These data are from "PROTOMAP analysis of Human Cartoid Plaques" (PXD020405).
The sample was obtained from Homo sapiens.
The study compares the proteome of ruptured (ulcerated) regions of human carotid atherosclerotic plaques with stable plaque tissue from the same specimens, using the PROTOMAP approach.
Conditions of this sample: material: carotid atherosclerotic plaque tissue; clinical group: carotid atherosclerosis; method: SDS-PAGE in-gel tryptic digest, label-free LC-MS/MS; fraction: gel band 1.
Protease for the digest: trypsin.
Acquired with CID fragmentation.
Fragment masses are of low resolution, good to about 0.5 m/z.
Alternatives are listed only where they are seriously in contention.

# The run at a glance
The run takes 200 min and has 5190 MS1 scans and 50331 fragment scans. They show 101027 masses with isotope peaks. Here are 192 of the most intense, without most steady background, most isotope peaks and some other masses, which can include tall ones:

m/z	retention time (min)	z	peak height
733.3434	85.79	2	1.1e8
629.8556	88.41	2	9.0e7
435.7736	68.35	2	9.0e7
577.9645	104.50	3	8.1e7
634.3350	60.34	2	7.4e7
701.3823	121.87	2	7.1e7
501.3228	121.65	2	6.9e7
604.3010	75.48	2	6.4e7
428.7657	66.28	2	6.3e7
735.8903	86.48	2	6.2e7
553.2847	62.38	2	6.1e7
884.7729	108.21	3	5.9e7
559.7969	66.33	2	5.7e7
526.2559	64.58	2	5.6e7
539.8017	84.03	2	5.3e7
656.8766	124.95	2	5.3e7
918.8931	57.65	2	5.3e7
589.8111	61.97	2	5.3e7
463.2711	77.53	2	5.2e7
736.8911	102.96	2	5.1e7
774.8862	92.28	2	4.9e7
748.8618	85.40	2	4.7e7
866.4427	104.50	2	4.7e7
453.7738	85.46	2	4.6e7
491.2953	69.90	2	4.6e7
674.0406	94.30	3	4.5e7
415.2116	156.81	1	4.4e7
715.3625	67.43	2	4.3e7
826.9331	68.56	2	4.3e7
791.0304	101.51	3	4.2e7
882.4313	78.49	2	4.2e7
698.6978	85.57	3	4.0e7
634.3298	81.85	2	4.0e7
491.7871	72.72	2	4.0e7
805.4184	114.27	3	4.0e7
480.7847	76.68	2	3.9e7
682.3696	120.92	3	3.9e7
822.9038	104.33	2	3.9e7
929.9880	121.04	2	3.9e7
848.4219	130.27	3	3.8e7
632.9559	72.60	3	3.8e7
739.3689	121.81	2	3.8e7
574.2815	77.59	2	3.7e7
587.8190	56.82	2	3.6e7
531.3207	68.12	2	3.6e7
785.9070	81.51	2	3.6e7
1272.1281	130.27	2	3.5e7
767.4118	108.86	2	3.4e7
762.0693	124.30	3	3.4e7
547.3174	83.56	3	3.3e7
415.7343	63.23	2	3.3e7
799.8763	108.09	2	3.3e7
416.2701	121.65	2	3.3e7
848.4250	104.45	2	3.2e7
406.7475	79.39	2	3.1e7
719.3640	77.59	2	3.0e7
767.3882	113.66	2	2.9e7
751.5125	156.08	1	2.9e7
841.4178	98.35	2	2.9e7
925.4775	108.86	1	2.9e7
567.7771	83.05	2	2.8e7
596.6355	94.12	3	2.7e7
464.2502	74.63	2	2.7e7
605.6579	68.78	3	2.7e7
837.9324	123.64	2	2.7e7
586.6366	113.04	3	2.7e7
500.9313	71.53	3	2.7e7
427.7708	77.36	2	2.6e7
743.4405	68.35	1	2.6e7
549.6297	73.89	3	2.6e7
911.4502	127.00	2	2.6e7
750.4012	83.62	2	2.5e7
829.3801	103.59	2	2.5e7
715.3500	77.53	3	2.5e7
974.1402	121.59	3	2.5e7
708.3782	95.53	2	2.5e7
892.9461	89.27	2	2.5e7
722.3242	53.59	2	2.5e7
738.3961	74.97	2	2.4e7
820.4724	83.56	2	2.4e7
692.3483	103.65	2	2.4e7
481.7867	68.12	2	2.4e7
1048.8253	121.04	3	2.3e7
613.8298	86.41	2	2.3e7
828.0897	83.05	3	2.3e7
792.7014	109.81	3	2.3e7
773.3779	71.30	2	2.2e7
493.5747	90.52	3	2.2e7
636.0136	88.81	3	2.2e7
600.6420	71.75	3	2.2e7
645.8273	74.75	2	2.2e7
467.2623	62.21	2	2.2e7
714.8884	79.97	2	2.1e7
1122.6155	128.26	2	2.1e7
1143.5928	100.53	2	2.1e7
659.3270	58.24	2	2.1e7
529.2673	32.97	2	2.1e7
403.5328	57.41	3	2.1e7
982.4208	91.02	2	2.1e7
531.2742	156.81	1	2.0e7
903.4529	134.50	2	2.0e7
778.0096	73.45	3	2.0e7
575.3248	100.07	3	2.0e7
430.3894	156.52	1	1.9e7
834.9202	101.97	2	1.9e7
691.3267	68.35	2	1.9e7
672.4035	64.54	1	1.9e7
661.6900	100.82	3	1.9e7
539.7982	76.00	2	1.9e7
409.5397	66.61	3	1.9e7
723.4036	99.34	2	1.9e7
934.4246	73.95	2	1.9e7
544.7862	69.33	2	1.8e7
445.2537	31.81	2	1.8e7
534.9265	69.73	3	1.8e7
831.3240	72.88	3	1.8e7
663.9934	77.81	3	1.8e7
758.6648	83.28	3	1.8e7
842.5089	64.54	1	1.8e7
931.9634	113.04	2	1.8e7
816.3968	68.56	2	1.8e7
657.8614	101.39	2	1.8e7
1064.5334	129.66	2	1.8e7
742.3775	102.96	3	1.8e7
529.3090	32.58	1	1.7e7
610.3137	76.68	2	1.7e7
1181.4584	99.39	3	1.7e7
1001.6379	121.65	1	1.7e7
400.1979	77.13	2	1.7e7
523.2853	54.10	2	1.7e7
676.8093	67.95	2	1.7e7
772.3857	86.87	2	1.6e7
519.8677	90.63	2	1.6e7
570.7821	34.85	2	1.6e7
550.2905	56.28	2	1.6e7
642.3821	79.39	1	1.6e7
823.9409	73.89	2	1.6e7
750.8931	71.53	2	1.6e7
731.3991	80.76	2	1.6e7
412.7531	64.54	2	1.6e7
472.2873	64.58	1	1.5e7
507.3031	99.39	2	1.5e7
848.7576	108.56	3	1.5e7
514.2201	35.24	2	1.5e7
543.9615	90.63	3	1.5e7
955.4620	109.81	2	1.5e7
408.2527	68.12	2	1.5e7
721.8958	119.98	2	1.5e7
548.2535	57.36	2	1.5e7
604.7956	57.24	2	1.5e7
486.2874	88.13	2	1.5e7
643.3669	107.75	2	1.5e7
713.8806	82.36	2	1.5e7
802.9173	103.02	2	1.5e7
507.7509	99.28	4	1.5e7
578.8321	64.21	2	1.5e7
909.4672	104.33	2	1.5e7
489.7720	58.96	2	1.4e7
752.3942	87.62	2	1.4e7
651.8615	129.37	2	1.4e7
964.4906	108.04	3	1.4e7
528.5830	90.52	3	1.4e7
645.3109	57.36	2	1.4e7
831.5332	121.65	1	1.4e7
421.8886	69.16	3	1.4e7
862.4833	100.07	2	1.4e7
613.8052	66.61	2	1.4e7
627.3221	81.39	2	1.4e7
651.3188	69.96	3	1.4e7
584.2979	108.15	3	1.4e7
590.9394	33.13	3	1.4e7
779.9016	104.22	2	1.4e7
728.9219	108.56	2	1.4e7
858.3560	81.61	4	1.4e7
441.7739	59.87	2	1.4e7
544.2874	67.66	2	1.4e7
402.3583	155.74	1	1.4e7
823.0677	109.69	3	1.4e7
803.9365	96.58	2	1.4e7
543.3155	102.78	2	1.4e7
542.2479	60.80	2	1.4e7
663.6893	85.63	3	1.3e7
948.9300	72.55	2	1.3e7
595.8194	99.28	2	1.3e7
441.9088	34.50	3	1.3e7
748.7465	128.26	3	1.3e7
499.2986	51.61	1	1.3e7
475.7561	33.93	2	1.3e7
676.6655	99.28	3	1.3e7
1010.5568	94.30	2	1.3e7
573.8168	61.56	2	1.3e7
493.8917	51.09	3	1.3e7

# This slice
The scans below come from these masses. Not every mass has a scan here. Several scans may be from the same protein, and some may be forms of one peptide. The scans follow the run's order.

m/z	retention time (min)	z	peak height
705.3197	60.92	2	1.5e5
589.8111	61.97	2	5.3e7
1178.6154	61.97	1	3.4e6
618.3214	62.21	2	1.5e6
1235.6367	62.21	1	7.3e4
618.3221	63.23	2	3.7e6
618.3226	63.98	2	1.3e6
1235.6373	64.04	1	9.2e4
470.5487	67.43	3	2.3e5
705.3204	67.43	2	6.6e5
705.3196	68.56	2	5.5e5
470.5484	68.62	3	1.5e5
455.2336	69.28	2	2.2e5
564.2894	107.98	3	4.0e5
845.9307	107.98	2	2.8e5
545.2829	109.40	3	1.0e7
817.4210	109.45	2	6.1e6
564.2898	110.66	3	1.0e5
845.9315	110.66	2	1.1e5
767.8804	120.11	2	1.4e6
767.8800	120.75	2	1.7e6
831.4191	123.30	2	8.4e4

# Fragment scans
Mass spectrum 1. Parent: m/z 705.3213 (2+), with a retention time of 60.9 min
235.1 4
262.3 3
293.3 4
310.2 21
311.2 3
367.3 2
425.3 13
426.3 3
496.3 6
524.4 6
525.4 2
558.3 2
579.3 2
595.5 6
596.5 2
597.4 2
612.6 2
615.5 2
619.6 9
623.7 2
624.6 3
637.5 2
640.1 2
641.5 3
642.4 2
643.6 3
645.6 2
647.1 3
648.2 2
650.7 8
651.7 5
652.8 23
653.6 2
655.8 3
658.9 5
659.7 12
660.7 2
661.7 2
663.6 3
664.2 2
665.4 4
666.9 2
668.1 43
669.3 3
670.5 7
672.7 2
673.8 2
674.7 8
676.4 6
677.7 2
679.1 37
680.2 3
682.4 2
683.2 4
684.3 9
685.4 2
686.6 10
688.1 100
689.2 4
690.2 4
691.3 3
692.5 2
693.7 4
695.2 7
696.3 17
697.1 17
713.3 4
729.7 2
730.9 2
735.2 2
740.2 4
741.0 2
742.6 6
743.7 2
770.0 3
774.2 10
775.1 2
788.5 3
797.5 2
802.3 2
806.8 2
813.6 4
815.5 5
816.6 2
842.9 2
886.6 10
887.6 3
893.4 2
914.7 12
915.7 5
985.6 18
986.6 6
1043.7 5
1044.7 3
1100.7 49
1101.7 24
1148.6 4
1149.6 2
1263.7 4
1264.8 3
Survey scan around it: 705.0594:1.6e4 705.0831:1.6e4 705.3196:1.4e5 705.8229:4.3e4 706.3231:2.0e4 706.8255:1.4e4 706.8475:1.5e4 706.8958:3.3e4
Putative peptide: D[Carbamidomethyl]HGETAFAVYDK
Certainty: less likely
Next best: DH[Carbamidomethyl]GETAFAVYDK, less likely; [Carbamidomethyl]-DHGETAFAVYDK, less likely
Same sequence; the site is what is uncertain.
From: Tenascin (TNC, P24821), if the peptide is right
Annotation (first sequence): 262.3 y2 | 310.2 b2 | 367.3 b3 | 425.3 y3 | 426.3 y3 isotope | 496.3 b4 | 524.4 y4 | 525.4 y4 isotope | 595.5 y5 | 596.5 y5 isotope | 597.4 b5 | 619.6 y11^2 | 696.3 p-18^2 | 742.6 y6 | 743.7 y6 isotope | 797.5 b7-18 | 813.6 y7 | 815.5 b7 | 816.6 b7 isotope | 886.6 b8 | 887.6 b8 isotope | 914.7 y8 | 915.7 y8 isotope | 985.6 b9 | 986.6 b9 isotope | 1043.7 y9 | 1044.7 y9 isotope | 1100.7 y10 | 1101.7 y10 isotope | 1148.6 b10 | 1149.6 b10 isotope | 1263.7 b11 | 1264.8 b11 isotope

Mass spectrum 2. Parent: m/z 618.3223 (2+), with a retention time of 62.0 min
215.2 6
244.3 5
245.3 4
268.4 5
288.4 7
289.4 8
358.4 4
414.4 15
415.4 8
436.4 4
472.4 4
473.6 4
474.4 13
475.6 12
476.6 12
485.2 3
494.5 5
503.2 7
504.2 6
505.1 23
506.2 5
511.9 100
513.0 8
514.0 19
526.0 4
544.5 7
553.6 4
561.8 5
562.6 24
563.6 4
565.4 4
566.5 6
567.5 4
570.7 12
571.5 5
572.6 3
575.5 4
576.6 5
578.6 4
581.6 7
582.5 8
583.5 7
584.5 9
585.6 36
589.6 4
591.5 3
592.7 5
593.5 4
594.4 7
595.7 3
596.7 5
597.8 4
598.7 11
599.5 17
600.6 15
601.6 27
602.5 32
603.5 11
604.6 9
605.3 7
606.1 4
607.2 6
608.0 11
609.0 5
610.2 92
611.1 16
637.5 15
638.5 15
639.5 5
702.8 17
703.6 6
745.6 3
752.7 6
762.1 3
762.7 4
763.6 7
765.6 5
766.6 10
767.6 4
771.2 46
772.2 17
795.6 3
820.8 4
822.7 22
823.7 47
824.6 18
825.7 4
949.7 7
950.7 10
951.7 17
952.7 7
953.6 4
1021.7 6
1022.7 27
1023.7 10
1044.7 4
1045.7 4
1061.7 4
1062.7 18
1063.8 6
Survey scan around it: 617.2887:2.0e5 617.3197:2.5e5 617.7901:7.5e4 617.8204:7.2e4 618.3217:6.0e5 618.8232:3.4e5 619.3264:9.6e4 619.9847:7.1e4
Putative peptide: ITAQGQYE[Carbamidomethyl]LR
Certainty: highly likely
Next best: n/a
From: Tenascin (TNC, P24821)
Annotation: 215.2 b2 | 268.4 b3-18 | 288.4 y2 | 414.4 b4 | 474.4 y3 | 581.6 b6-18 | 582.5 b6-17 | 599.5 b6 | 637.5 y4 | 765.6 y5 | 822.7 y6 | 950.7 y7 | 1021.7 y8 | 1044.7 b9-17 | 1061.7 b9

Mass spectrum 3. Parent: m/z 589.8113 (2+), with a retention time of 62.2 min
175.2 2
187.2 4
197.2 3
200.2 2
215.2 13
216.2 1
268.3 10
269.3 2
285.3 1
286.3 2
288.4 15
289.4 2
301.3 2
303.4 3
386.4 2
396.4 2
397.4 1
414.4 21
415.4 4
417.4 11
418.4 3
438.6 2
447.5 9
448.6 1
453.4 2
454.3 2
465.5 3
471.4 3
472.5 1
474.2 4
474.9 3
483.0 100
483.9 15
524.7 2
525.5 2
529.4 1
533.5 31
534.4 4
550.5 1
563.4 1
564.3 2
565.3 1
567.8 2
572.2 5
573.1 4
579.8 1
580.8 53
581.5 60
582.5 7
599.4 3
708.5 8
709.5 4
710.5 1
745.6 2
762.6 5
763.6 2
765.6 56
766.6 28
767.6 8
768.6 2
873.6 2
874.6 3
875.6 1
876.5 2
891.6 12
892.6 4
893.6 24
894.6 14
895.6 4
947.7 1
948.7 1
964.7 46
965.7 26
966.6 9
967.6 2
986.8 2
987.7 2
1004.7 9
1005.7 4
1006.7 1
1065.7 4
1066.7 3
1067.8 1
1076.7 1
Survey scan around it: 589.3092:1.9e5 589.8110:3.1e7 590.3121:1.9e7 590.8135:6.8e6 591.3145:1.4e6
Compared with scan 2, this peptide measures about 57.02 Da lighter. The peaks in common include that scan's b2, b4, b6 and y2. Moved by the same mass: scan 2's b9 to 1004.7, y3 to 417.4, y5 to 708.5, y6 to 765.6, y7 to 893.6.
Putative peptide: ITAQGQYELR
Certainty: almost certain
Next best: n/a
From: Tenascin (TNC, P24821)
Annotation: 175.2 y1 | 187.2 a2 | 197.2 b2-18 | 215.2 b2 | 268.3 b3-18 | 288.4 y2 | 386.4 a4 | 414.4 b4 | 415.4 b4 isotope | 417.4 y3 | 418.4 y3 isotope | 447.5 y7^2 | 471.4 b5 | 472.5 b5 isotope | 483.0 y8^2 | 533.5 y9^2 | 580.8 p-18^2 | 599.4 b6 | 708.5 y5 | 709.5 y5 isotope | 762.6 b7 | 763.6 b7 isotope | 765.6 y6 | 766.6 y6 isotope | 874.6 b8-17 | 891.6 b8 | 892.6 b8 isotope | 893.6 y7 | 894.6 y7 isotope | 964.7 y8 | 965.7 y8 isotope | 986.8 b9-18 | 1004.7 b9 | 1005.7 b9 isotope | 1065.7 y9 | 1066.7 y9 isotope

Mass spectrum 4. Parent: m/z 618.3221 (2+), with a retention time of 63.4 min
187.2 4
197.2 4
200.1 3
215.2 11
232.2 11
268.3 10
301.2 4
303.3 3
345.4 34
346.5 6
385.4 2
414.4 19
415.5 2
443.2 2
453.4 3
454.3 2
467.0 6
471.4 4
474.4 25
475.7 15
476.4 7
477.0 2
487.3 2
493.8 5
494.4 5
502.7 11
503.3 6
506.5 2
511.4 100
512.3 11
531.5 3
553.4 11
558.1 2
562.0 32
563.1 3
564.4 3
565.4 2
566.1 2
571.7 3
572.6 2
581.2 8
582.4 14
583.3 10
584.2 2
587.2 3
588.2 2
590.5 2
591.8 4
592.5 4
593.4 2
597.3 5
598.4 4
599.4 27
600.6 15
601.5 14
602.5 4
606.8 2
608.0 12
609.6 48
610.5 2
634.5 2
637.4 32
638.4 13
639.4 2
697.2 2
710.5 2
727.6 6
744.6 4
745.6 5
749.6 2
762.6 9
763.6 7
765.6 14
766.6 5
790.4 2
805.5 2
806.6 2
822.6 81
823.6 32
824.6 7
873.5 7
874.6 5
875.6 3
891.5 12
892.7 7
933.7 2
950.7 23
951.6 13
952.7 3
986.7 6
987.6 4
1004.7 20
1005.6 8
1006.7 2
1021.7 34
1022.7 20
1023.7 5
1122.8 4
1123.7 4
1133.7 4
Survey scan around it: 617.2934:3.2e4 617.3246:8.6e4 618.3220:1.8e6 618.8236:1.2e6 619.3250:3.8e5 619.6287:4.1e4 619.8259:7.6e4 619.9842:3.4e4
Putative peptide: unknown

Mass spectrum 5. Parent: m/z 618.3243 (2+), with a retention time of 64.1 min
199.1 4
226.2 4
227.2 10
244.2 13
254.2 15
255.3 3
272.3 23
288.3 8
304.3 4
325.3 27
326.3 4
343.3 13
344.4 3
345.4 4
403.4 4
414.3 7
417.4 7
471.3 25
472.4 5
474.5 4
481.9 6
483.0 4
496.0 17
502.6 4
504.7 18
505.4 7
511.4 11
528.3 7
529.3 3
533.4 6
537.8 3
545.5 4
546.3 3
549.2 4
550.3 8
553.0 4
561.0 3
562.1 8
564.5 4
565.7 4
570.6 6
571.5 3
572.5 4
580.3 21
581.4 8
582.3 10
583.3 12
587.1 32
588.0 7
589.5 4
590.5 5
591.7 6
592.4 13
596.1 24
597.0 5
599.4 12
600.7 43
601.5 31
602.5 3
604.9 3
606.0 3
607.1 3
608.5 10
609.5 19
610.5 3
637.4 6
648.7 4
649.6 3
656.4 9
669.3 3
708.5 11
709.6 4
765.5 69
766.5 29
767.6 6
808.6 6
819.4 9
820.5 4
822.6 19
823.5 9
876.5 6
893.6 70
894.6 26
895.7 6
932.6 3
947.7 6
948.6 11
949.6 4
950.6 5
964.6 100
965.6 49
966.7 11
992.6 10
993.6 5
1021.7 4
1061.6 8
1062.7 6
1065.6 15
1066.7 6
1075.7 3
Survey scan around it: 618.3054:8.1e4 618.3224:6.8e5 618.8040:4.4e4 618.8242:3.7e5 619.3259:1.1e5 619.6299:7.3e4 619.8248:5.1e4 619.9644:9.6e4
Relative to scan 3, this peptide measures about 57.03 Da heavier. The peaks in common include that scan's y2, y3, y5, y6, y7, y8 and y9. Moved by the same mass: scan 3's b2 to 272.3, b4 to 471.3, b5 to 528.3, b6 to 656.4, b7 to 819.4.
Putative peptide: [Carbamidomethyl]-ITAQGQYELR
Certainty: highly likely
Next best: n/a
From: Tenascin (TNC, P24821)
Annotation: 244.2 a2 | 254.2 b2-18 | 272.3 b2 | 288.3 y2 | 325.3 b3-18 | 343.3 b3 | 417.4 y3 | 471.3 b4 | 472.4 b4 isotope | 511.4 b5-17 | 528.3 b5 | 529.3 b5 isotope | 580.3 y4 | 581.4 y4 isotope | 609.5 p-18^2 | 656.4 b6 | 708.5 y5 | 709.6 y5 isotope | 765.5 y6 | 766.5 y6 isotope | 819.4 b7 | 820.5 b7 isotope | 876.5 y7-17 | 893.6 y7 | 894.6 y7 isotope | 948.6 b8 | 949.6 b8 isotope | 964.6 y8 | 965.6 y8 isotope | 1061.6 b9 | 1062.7 b9 isotope | 1065.6 y9 | 1066.7 y9 isotope

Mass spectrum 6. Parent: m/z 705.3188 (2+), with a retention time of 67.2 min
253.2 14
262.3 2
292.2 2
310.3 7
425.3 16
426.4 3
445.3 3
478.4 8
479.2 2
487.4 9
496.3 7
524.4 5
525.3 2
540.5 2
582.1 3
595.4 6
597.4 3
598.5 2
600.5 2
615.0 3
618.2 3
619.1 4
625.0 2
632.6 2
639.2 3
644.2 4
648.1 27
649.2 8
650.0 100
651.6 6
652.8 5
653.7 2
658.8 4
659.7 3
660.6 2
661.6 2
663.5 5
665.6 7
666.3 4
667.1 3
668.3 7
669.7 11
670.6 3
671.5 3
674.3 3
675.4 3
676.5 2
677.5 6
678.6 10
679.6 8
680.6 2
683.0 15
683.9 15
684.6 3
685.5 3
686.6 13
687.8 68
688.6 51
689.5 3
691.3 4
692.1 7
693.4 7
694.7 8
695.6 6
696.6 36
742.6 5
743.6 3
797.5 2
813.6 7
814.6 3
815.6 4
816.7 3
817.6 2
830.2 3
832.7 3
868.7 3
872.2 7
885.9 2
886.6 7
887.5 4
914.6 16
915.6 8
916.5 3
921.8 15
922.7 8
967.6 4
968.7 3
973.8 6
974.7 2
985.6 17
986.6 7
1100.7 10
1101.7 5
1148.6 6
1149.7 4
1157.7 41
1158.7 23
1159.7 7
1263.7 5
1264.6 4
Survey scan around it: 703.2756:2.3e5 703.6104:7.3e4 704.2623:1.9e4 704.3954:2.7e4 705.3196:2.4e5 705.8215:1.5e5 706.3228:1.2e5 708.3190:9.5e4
Putative peptide: DHGE[Carbamidomethyl]TAFAVYDK
Certainty: highly likely
Next best: n/a
From: Tenascin (TNC, P24821)
Annotation: 253.2 b2 | 262.3 y2 | 292.2 b3-18 | 310.3 b3 | 425.3 y3 | 426.4 y3 isotope | 478.4 b4-18 | 479.2 b4-18 isotope | 496.3 b4 | 524.4 y4 | 525.3 y4 isotope | 595.4 y5 | 597.4 b5 | 648.1 y11^2 | 668.3 b6 | 696.6 p-18^2 | 797.5 b7-18 | 813.6 y7 | 814.6 y7 isotope | 815.6 b7 | 886.6 b8 | 887.5 b8 isotope | 914.6 y8 | 915.6 y8 isotope | 967.6 b9-18 | 968.7 b9-18 isotope | 985.6 b9 | 986.6 b9 isotope | 1100.7 y9 | 1101.7 y9 isotope | 1148.6 b10 | 1149.7 b10 isotope | 1157.7 y10 | 1158.7 y10 isotope | 1263.7 b11 | 1264.6 b11 isotope

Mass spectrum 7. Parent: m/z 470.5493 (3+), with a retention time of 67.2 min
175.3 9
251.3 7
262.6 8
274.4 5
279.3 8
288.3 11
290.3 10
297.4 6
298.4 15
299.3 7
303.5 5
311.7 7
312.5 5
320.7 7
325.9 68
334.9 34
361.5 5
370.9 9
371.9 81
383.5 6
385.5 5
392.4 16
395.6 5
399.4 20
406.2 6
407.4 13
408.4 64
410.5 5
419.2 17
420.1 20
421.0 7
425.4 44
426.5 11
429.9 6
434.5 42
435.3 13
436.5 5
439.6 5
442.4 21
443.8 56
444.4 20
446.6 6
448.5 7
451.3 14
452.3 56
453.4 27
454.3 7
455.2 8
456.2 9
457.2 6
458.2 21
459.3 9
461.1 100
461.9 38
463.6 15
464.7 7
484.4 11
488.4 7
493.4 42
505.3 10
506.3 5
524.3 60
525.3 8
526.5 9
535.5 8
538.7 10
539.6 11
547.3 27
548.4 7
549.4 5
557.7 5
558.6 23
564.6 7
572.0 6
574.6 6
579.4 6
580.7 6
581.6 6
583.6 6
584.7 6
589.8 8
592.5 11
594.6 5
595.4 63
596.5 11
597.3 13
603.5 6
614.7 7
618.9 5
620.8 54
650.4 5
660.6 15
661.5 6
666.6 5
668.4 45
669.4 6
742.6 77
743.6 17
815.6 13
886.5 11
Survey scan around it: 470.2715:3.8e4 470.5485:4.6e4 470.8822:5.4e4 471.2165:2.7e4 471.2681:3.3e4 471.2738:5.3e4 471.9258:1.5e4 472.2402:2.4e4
Putative peptide: DH[Carbamidomethyl]GETAFAVYDK
Certainty: less likely
Next best: D[Carbamidomethyl]HGETAFAVYDK, less likely; DHGE[Carbamidomethyl]TAFAVYDK, less likely
Same sequence; the site is what is uncertain.
From: Tenascin (TNC, P24821)
Annotation (first sequence): 298.4 y5^2 | 325.9 b6-18^2 | 334.9 b6^2 | 371.9 y6^2 | 407.4 y7^2 or y3-18 | 408.4 b7^2 | 425.4 y3 | 426.5 y3 isotope | 443.8 b8^2 | 458.2 y8^2 | 484.4 b9-18^2 | 493.4 b9^2 | 524.3 y4 | 525.3 y4 isotope | 579.4 b5-18 | 595.4 y5 | 596.5 y5 isotope | 597.3 b5 | 650.4 b6-18 | 668.4 b6 | 669.4 b6 isotope | 742.6 y6 | 743.6 y6 isotope | 815.6 b7 | 886.5 b8

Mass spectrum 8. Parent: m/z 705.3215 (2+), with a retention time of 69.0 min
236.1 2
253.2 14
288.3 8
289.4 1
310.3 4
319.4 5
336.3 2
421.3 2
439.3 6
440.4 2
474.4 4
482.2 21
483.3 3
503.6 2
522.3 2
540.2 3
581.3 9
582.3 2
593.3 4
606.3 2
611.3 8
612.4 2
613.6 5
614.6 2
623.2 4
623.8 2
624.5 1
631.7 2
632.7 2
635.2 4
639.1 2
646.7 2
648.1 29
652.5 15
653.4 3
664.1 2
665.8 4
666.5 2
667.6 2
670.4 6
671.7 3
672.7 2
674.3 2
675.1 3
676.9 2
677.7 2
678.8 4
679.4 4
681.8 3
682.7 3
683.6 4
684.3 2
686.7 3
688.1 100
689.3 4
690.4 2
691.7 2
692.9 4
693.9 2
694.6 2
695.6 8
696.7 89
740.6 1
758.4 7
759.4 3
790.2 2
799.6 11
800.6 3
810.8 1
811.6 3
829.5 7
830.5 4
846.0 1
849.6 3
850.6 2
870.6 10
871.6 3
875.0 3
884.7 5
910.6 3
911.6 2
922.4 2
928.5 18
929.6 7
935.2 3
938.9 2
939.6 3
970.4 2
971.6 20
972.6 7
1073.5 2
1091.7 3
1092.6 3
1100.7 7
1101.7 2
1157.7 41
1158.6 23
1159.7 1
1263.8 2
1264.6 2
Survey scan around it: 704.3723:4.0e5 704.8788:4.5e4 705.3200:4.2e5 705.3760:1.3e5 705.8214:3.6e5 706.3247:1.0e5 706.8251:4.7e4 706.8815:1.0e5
Same precursor as scan 6, but 2 min later. A modification may sit on another residue here, which would move the fragments between the two sites. Recurring here: scan 6's b2, b3, b11, y9, y10 and y11^2.
Putative peptide: DHGETAFAVYD[Carbamidomethyl]K
Certainty: highly likely
Next best: n/a
From: Tenascin (TNC, P24821)
Annotation: 253.2 b2 | 310.3 b3 | 319.4 y2 | 439.3 b4 | 440.4 b4 isotope | 482.2 y3 | 483.3 y3 isotope | 522.3 b5-18 | 581.3 y4 | 582.3 y4 isotope | 593.3 b6-18 | 611.3 b6 | 612.4 b6 isotope | 648.1 y11^2 | 652.5 y5 | 653.4 y5 isotope | 696.7 p-18^2 | 758.4 b7 | 759.4 b7 isotope | 799.6 y6 | 800.6 y6 isotope | 829.5 b8 | 830.5 b8 isotope | 870.6 y7 | 871.6 y7 isotope | 928.5 b9 | 929.6 b9 isotope | 971.6 y8 | 972.6 y8 isotope | 1091.7 b10 | 1092.6 b10 isotope | 1100.7 y9 | 1101.7 y9 isotope | 1157.7 y10 | 1158.6 y10 isotope | 1263.8 b11 | 1264.6 b11 isotope

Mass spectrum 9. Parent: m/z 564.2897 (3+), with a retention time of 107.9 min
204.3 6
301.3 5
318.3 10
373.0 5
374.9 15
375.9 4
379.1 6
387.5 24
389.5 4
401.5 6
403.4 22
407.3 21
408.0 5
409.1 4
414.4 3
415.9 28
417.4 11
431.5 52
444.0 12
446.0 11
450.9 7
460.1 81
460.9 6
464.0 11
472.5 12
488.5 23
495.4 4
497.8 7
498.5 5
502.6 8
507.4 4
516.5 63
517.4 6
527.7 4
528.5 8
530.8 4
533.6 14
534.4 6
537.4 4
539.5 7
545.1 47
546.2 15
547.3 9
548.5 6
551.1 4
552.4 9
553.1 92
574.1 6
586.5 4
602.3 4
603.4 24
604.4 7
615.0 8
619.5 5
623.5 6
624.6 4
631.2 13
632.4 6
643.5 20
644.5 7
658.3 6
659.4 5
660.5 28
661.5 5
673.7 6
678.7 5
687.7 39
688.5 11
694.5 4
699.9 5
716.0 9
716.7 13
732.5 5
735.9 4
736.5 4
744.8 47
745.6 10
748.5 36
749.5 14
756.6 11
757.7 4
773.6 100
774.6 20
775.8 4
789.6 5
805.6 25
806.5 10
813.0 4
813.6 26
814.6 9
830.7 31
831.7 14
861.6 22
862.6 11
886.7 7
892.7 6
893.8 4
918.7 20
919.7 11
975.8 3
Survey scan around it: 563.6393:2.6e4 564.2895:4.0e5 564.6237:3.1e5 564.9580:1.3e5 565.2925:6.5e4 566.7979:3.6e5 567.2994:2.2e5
Putative peptide: none found

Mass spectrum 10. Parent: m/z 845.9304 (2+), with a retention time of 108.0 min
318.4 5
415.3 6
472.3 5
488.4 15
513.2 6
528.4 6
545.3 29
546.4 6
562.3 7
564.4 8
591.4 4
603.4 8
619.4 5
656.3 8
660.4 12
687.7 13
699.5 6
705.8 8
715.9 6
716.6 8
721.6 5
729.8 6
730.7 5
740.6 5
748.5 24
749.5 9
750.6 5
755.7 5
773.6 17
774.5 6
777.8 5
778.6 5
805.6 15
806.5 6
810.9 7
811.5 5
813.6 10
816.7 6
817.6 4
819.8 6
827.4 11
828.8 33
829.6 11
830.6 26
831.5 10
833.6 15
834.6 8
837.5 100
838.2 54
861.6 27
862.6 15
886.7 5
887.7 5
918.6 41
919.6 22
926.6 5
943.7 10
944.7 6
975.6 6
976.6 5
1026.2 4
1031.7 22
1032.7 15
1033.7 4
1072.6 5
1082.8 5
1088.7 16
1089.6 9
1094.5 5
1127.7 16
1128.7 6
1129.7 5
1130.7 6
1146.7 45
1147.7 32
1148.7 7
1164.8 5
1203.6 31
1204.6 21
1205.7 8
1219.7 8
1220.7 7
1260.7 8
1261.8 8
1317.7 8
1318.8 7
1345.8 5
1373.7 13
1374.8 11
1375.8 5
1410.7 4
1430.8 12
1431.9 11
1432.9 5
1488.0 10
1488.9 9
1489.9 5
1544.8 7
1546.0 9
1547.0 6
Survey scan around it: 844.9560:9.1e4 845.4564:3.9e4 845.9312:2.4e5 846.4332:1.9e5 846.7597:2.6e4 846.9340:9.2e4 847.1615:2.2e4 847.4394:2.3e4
Putative peptide: REEFWLGLD[Carbamidomethyl]NLNK
Certainty: about even
Next best: n/a
From: Tenascin (TNC, P24821), if the peptide is right
Annotation: 415.3 b3 | 488.4 y4 | 545.3 b4-17 | 546.4 b4-17 isotope | 562.3 b4 | 660.4 y5 | 748.5 b5 | 749.5 b5 isotope | 773.6 y6 | 774.5 y6 isotope | 813.6 y7-17 | 830.6 y7 | 831.5 y7 isotope | 861.6 b6 | 862.6 b6 isotope | 918.6 b7 | 919.6 b7 isotope | 926.6 y8-17 | 943.7 y8 | 944.7 y8 isotope | 1031.7 b8 | 1032.7 b8 isotope | 1203.6 b9 | 1204.6 b9 isotope | 1317.7 b10 | 1318.8 b10 isotope | 1430.8 b11 | 1431.9 b11 isotope | 1544.8 b12

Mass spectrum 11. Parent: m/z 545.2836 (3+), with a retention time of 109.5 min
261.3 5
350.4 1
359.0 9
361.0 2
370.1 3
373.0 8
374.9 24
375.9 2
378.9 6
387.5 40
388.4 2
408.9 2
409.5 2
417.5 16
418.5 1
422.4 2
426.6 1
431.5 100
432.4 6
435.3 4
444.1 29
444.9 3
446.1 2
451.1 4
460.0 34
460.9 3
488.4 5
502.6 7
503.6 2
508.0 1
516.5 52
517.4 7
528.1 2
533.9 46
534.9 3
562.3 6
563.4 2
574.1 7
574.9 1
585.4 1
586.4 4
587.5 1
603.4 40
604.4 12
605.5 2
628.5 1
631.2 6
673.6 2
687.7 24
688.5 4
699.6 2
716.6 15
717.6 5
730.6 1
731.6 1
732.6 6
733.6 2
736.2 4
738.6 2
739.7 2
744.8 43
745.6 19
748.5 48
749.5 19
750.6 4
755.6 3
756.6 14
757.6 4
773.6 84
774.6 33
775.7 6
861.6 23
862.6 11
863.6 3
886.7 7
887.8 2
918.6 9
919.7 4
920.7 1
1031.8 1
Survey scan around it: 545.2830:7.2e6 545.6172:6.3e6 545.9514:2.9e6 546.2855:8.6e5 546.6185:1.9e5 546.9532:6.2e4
Putative peptide: REEFWLGLDNLNK
Certainty: almost certain
Next best: n/a
From: Tenascin (TNC, P24821)
Annotation: 261.3 y2 | 359.0 y6^2 | 374.9 b5^2 | 387.5 y7^2 | 431.5 b6^2 | 444.1 y8^2 | 460.0 b7^2 | 488.4 y4 | 516.5 b8^2 | 562.3 b4 | 563.4 b4 isotope | 574.1 b9^2 | 603.4 y5 | 604.4 y5 isotope | 631.2 b10^2 | 687.7 b11^2 | 716.6 y6 | 717.6 y6 isotope | 744.8 b12^2 | 748.5 b5 | 749.5 b5 isotope | 756.6 y7-17 | 757.6 y7-17 isotope | 773.6 y7 | 774.6 y7 isotope | 861.6 b6 | 862.6 b6 isotope | 886.7 y8 | 887.8 y8 isotope | 918.6 b7 | 919.7 b7 isotope

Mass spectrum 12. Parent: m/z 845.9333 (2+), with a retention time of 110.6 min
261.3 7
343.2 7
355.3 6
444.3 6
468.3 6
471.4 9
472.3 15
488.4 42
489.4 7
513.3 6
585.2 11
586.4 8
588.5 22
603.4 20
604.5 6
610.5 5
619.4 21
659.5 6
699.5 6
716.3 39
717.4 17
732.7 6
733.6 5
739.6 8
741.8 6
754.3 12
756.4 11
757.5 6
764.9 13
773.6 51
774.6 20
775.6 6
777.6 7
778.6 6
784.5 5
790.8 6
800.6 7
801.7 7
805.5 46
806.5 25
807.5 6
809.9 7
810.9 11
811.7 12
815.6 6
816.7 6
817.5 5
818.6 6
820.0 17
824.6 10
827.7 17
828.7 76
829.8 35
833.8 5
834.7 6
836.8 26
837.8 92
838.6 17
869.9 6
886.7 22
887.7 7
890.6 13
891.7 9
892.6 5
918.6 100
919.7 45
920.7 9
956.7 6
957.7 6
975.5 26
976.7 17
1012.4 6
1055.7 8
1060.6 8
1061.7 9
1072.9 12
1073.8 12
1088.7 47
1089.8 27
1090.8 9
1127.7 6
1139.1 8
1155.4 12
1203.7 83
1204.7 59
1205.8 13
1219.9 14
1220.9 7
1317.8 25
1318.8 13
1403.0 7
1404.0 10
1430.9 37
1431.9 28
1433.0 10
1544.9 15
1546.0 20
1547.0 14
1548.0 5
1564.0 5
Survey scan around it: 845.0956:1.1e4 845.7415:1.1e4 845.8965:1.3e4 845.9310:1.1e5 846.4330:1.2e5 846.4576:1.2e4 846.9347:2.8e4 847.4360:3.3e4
Putative peptide: RE[Carbamidomethyl]EFWLGLDNLNK
Certainty: about even
Next best: [Carbamidomethyl]-REEFWLGLDNLNK, less likely; REE[Carbamidomethyl]FWLGLDNLNK, less likely
Same sequence; the site is what is uncertain.
From: Tenascin (TNC, P24821)
Annotation (first sequence): 261.3 y2 | 343.2 b2 | 444.3 a3 | 471.4 y4-17 | 472.3 b3 | 488.4 y4 | 489.4 y4 isotope | 603.4 y5 | 604.5 y5 isotope | 610.5 y10^2 | 619.4 b4 | 699.5 y6-17 | 716.3 y6 | 717.4 y6 isotope | 756.4 y7-17 | 757.5 y7-17 isotope | 773.6 y7 | 774.6 y7 isotope | 777.6 a5 | 805.5 b5 | 806.5 b5 isotope | 886.7 y8 | 887.7 y8 isotope | 918.6 b6 | 919.7 b6 isotope | 957.7 b7-18 | 975.5 b7 | 976.7 b7 isotope | 1055.7 y9-17 | 1072.9 y9 | 1088.7 b8 | 1089.8 b8 isotope | 1203.7 b9 | 1204.7 b9 isotope | 1219.9 y10 | 1220.9 y10 isotope | 1317.8 b10 | 1318.8 b10 isotope | 1430.9 b11 | 1431.9 b11 isotope | 1544.9 b12

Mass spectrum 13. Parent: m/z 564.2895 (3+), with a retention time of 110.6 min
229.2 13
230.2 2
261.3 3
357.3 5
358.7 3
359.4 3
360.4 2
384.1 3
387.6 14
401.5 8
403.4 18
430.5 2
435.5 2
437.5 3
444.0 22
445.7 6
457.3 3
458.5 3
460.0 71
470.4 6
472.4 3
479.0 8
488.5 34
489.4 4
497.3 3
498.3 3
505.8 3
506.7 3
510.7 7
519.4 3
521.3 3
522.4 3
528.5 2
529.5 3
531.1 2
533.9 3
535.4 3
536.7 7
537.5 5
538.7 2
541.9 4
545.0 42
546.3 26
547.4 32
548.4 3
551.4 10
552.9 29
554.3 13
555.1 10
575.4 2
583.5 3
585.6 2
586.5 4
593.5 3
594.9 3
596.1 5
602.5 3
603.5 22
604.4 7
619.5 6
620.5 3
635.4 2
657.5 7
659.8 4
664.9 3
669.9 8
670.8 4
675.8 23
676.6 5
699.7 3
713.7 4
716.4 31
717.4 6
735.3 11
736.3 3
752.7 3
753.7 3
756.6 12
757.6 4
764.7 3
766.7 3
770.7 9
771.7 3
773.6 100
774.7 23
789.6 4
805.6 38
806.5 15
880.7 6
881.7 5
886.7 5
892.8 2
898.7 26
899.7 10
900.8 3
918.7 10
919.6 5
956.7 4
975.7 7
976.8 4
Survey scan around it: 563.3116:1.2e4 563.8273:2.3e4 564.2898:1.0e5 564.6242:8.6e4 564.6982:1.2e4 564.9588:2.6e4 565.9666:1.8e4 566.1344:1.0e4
Putative peptide: RE[Carbamidomethyl]EFWLGLDNLNK
Certainty: less likely
Next best: REE[Carbamidomethyl]FWLGLDNLNK, less likely; [Carbamidomethyl]-REEFWLGLDNLNK, less likely
Same sequence; the site is what is uncertain.
From: Tenascin (TNC, P24821), if the peptide is right
Annotation (first sequence): 261.3 y2 | 387.6 y7^2 | 403.4 b5^2 | 444.0 y8^2 | 460.0 b6^2 | 472.4 b3 | 488.5 y4 or b7^2 | 545.0 b8^2 | 603.5 y5 | 604.4 y5 isotope | 619.5 b4 | 620.5 b4 isotope | 756.6 y7-17 | 757.6 y7-17 isotope | 773.6 y7 | 774.7 y7 isotope | 805.6 b5 | 806.5 b5 isotope | 886.7 y8 | 918.7 b6 | 919.6 b6 isotope | 975.7 b7 | 976.8 b7 isotope

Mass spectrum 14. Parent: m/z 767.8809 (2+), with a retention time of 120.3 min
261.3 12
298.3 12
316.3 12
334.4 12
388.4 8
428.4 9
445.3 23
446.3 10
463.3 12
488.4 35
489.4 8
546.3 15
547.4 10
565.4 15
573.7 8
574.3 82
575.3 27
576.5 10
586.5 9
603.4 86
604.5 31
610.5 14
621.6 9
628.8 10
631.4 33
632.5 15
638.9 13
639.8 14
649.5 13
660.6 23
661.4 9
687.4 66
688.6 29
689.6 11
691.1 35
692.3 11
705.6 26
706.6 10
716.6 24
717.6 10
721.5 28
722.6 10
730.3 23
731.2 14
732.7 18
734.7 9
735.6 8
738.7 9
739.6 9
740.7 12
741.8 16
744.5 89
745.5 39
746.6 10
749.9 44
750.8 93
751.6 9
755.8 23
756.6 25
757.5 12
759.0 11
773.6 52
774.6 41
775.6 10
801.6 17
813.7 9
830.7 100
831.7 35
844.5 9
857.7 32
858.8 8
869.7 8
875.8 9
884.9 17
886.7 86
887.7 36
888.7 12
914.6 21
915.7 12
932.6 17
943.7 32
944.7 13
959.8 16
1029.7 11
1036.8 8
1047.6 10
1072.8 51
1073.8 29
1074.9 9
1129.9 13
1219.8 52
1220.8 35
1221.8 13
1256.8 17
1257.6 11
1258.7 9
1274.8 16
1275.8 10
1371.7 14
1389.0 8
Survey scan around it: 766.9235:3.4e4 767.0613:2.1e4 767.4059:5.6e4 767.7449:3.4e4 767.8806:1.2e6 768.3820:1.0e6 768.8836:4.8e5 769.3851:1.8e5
Putative peptide: E[Carbamidomethyl]EFWLGLDNLNK
Certainty: less likely
Next best: EE[Carbamidomethyl]FWLGLDNLNK, less likely
Same sequence; the site is what is uncertain.
From: Tenascin (TNC, P24821), if the peptide is right
Annotation (first sequence): 261.3 y2 | 298.3 b2-18 | 316.3 b2 | 445.3 b3-18 | 463.3 b3 | 488.4 y4 | 489.4 y4 isotope | 586.5 y5-17 | 603.4 y5 | 604.5 y5 isotope | 610.5 y10^2 | 631.4 b4-18 | 632.5 b4-18 isotope | 649.5 b4 | 716.6 y6 | 717.6 y6 isotope | 744.5 b5-18 | 745.5 b5-18 isotope | 756.6 y7-17 | 757.5 y7-17 isotope | 759.0 p-18^2 | 773.6 y7 | 886.7 y8 | 887.7 y8 isotope | 914.6 b7-18 | 915.7 b7-18 isotope | 932.6 b7 | 1047.6 b8 | 1072.8 y9 | 1073.8 y9 isotope | 1219.8 y10 | 1220.8 y10 isotope | 1256.8 b10-18 | 1257.6 b10-18 isotope | 1274.8 b10 | 1275.8 b10 isotope | 1371.7 b11-17

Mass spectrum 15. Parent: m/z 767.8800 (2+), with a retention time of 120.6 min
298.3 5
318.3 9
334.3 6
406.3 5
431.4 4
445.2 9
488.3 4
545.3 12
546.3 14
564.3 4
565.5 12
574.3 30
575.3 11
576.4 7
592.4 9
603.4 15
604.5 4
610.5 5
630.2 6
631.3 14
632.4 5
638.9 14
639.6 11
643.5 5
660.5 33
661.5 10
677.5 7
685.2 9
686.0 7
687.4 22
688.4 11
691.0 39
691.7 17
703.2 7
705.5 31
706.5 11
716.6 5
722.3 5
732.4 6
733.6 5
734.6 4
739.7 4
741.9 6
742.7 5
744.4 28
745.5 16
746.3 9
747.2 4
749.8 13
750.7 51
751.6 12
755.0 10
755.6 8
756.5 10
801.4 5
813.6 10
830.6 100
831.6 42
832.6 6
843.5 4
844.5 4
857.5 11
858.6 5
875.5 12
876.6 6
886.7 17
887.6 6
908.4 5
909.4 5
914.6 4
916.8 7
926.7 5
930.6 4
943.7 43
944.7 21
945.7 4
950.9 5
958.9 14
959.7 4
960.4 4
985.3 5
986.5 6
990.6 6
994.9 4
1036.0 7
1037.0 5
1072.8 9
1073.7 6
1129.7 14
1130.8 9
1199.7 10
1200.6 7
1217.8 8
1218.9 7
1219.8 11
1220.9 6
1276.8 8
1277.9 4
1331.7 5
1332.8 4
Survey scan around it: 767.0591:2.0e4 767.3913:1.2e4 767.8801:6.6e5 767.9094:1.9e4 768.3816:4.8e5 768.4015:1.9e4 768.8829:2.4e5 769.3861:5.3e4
Putative peptide: unidentified

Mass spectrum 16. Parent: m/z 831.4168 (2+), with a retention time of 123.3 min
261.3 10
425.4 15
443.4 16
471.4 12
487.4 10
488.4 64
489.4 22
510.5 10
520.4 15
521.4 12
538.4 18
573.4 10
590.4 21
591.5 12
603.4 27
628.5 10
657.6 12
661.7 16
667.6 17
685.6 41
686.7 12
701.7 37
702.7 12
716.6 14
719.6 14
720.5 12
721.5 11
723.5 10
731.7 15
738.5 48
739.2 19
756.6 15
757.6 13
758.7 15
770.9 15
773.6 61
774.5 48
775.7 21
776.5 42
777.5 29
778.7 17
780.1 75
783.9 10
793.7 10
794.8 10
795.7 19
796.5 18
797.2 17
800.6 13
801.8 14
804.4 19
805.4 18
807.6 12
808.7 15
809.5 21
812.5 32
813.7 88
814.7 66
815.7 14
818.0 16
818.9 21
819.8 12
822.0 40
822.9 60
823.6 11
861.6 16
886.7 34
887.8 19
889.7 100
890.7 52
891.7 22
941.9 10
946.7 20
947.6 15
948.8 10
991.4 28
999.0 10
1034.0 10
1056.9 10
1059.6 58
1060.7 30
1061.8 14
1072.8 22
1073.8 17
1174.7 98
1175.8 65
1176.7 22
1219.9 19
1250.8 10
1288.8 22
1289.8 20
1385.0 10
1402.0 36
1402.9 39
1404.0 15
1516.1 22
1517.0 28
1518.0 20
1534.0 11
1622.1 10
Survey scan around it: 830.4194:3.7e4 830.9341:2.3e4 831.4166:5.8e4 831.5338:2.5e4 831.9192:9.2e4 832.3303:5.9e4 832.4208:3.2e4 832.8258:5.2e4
Relative to scan 11, this peptide measures about 27.99 Da heavier. Shared peaks include that scan's y2, y4, y5, y6, y7 and y8. Moved by the same mass, divided by the ion's charge: scan 11's b4 to 590.4, b5 to 776.5, b6 to 889.7, b7 to 946.7, b11^2 to 701.7.
Putative peptide: [Formyl]-REEFWLGLDNLNK
Certainty: more likely than not
Next best: n/a
From: Tenascin (TNC, P24821), if the peptide is right
Annotation: 261.3 y2 | 443.4 b3 | 471.4 y4-17 | 488.4 y4 | 489.4 y4 isotope | 573.4 b4-17 | 590.4 b4 | 603.4 y5 | 701.7 b11^2 | 716.6 y6 | 773.6 y7 | 776.5 b5 | 822.0 p-18^2 | 861.6 a6 | 886.7 y8 | 887.8 y8 isotope | 889.7 b6 | 890.7 b6 isotope | 946.7 b7 | 947.6 b7 isotope | 1059.6 b8 | 1060.7 b8 isotope | 1072.8 y9 | 1073.8 y9 isotope | 1174.7 b9 | 1175.8 b9 isotope | 1219.9 y10 | 1288.8 b10 | 1289.8 b10 isotope | 1402.0 b11 | 1402.9 b11 isotope

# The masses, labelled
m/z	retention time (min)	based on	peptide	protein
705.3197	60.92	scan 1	D[Carbamidomethyl]HGETAFAVYDK (only a guess)	TNC, if the peptide is right
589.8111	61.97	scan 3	ITAQGQYELR	TNC
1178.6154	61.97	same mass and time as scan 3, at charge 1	ITAQGQYELR	TNC
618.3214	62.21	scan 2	ITAQGQYE[Carbamidomethyl]LR	TNC
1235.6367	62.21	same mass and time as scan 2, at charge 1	ITAQGQYE[Carbamidomethyl]LR	TNC
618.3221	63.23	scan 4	unlabelled	-
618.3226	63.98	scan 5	[Carbamidomethyl]-ITAQGQYELR	TNC
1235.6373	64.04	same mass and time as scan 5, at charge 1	[Carbamidomethyl]-ITAQGQYELR	TNC
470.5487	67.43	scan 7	DH[Carbamidomethyl]GETAFAVYDK (site uncertain)	TNC
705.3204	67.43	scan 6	DHGE[Carbamidomethyl]TAFAVYDK	TNC
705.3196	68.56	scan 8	DHGETAFAVYD[Carbamidomethyl]K	TNC
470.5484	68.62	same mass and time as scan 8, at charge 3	DHGETAFAVYD[Carbamidomethyl]K	TNC
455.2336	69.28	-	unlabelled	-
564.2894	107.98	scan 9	unlabelled	-
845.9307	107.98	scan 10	REEFWLGLD[Carbamidomethyl]NLNK (uncertain)	TNC, if the peptide is right
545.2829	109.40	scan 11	REEFWLGLDNLNK	TNC
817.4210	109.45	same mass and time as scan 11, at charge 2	REEFWLGLDNLNK	TNC
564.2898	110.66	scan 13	RE[Carbamidomethyl]EFWLGLDNLNK (only a guess)	TNC, if the peptide is right
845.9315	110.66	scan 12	RE[Carbamidomethyl]EFWLGLDNLNK (site uncertain)	TNC
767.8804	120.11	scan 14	E[Carbamidomethyl]EFWLGLDNLNK (only a guess)	TNC, if the peptide is right
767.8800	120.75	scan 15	unlabelled	-
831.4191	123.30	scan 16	[Formyl]-REEFWLGLDNLNK (uncertain)	TNC, if the peptide is right

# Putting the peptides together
- Scans 2, 3, 5, 6, 7, 8, 11 and 12: 3 peptides of Tenascin (TNC, P24821). These scans cover residues 2051-2073 and 2078-2089 of its 2201 residues. Scans 1, 10, 13, 14 and 16 may belong here too.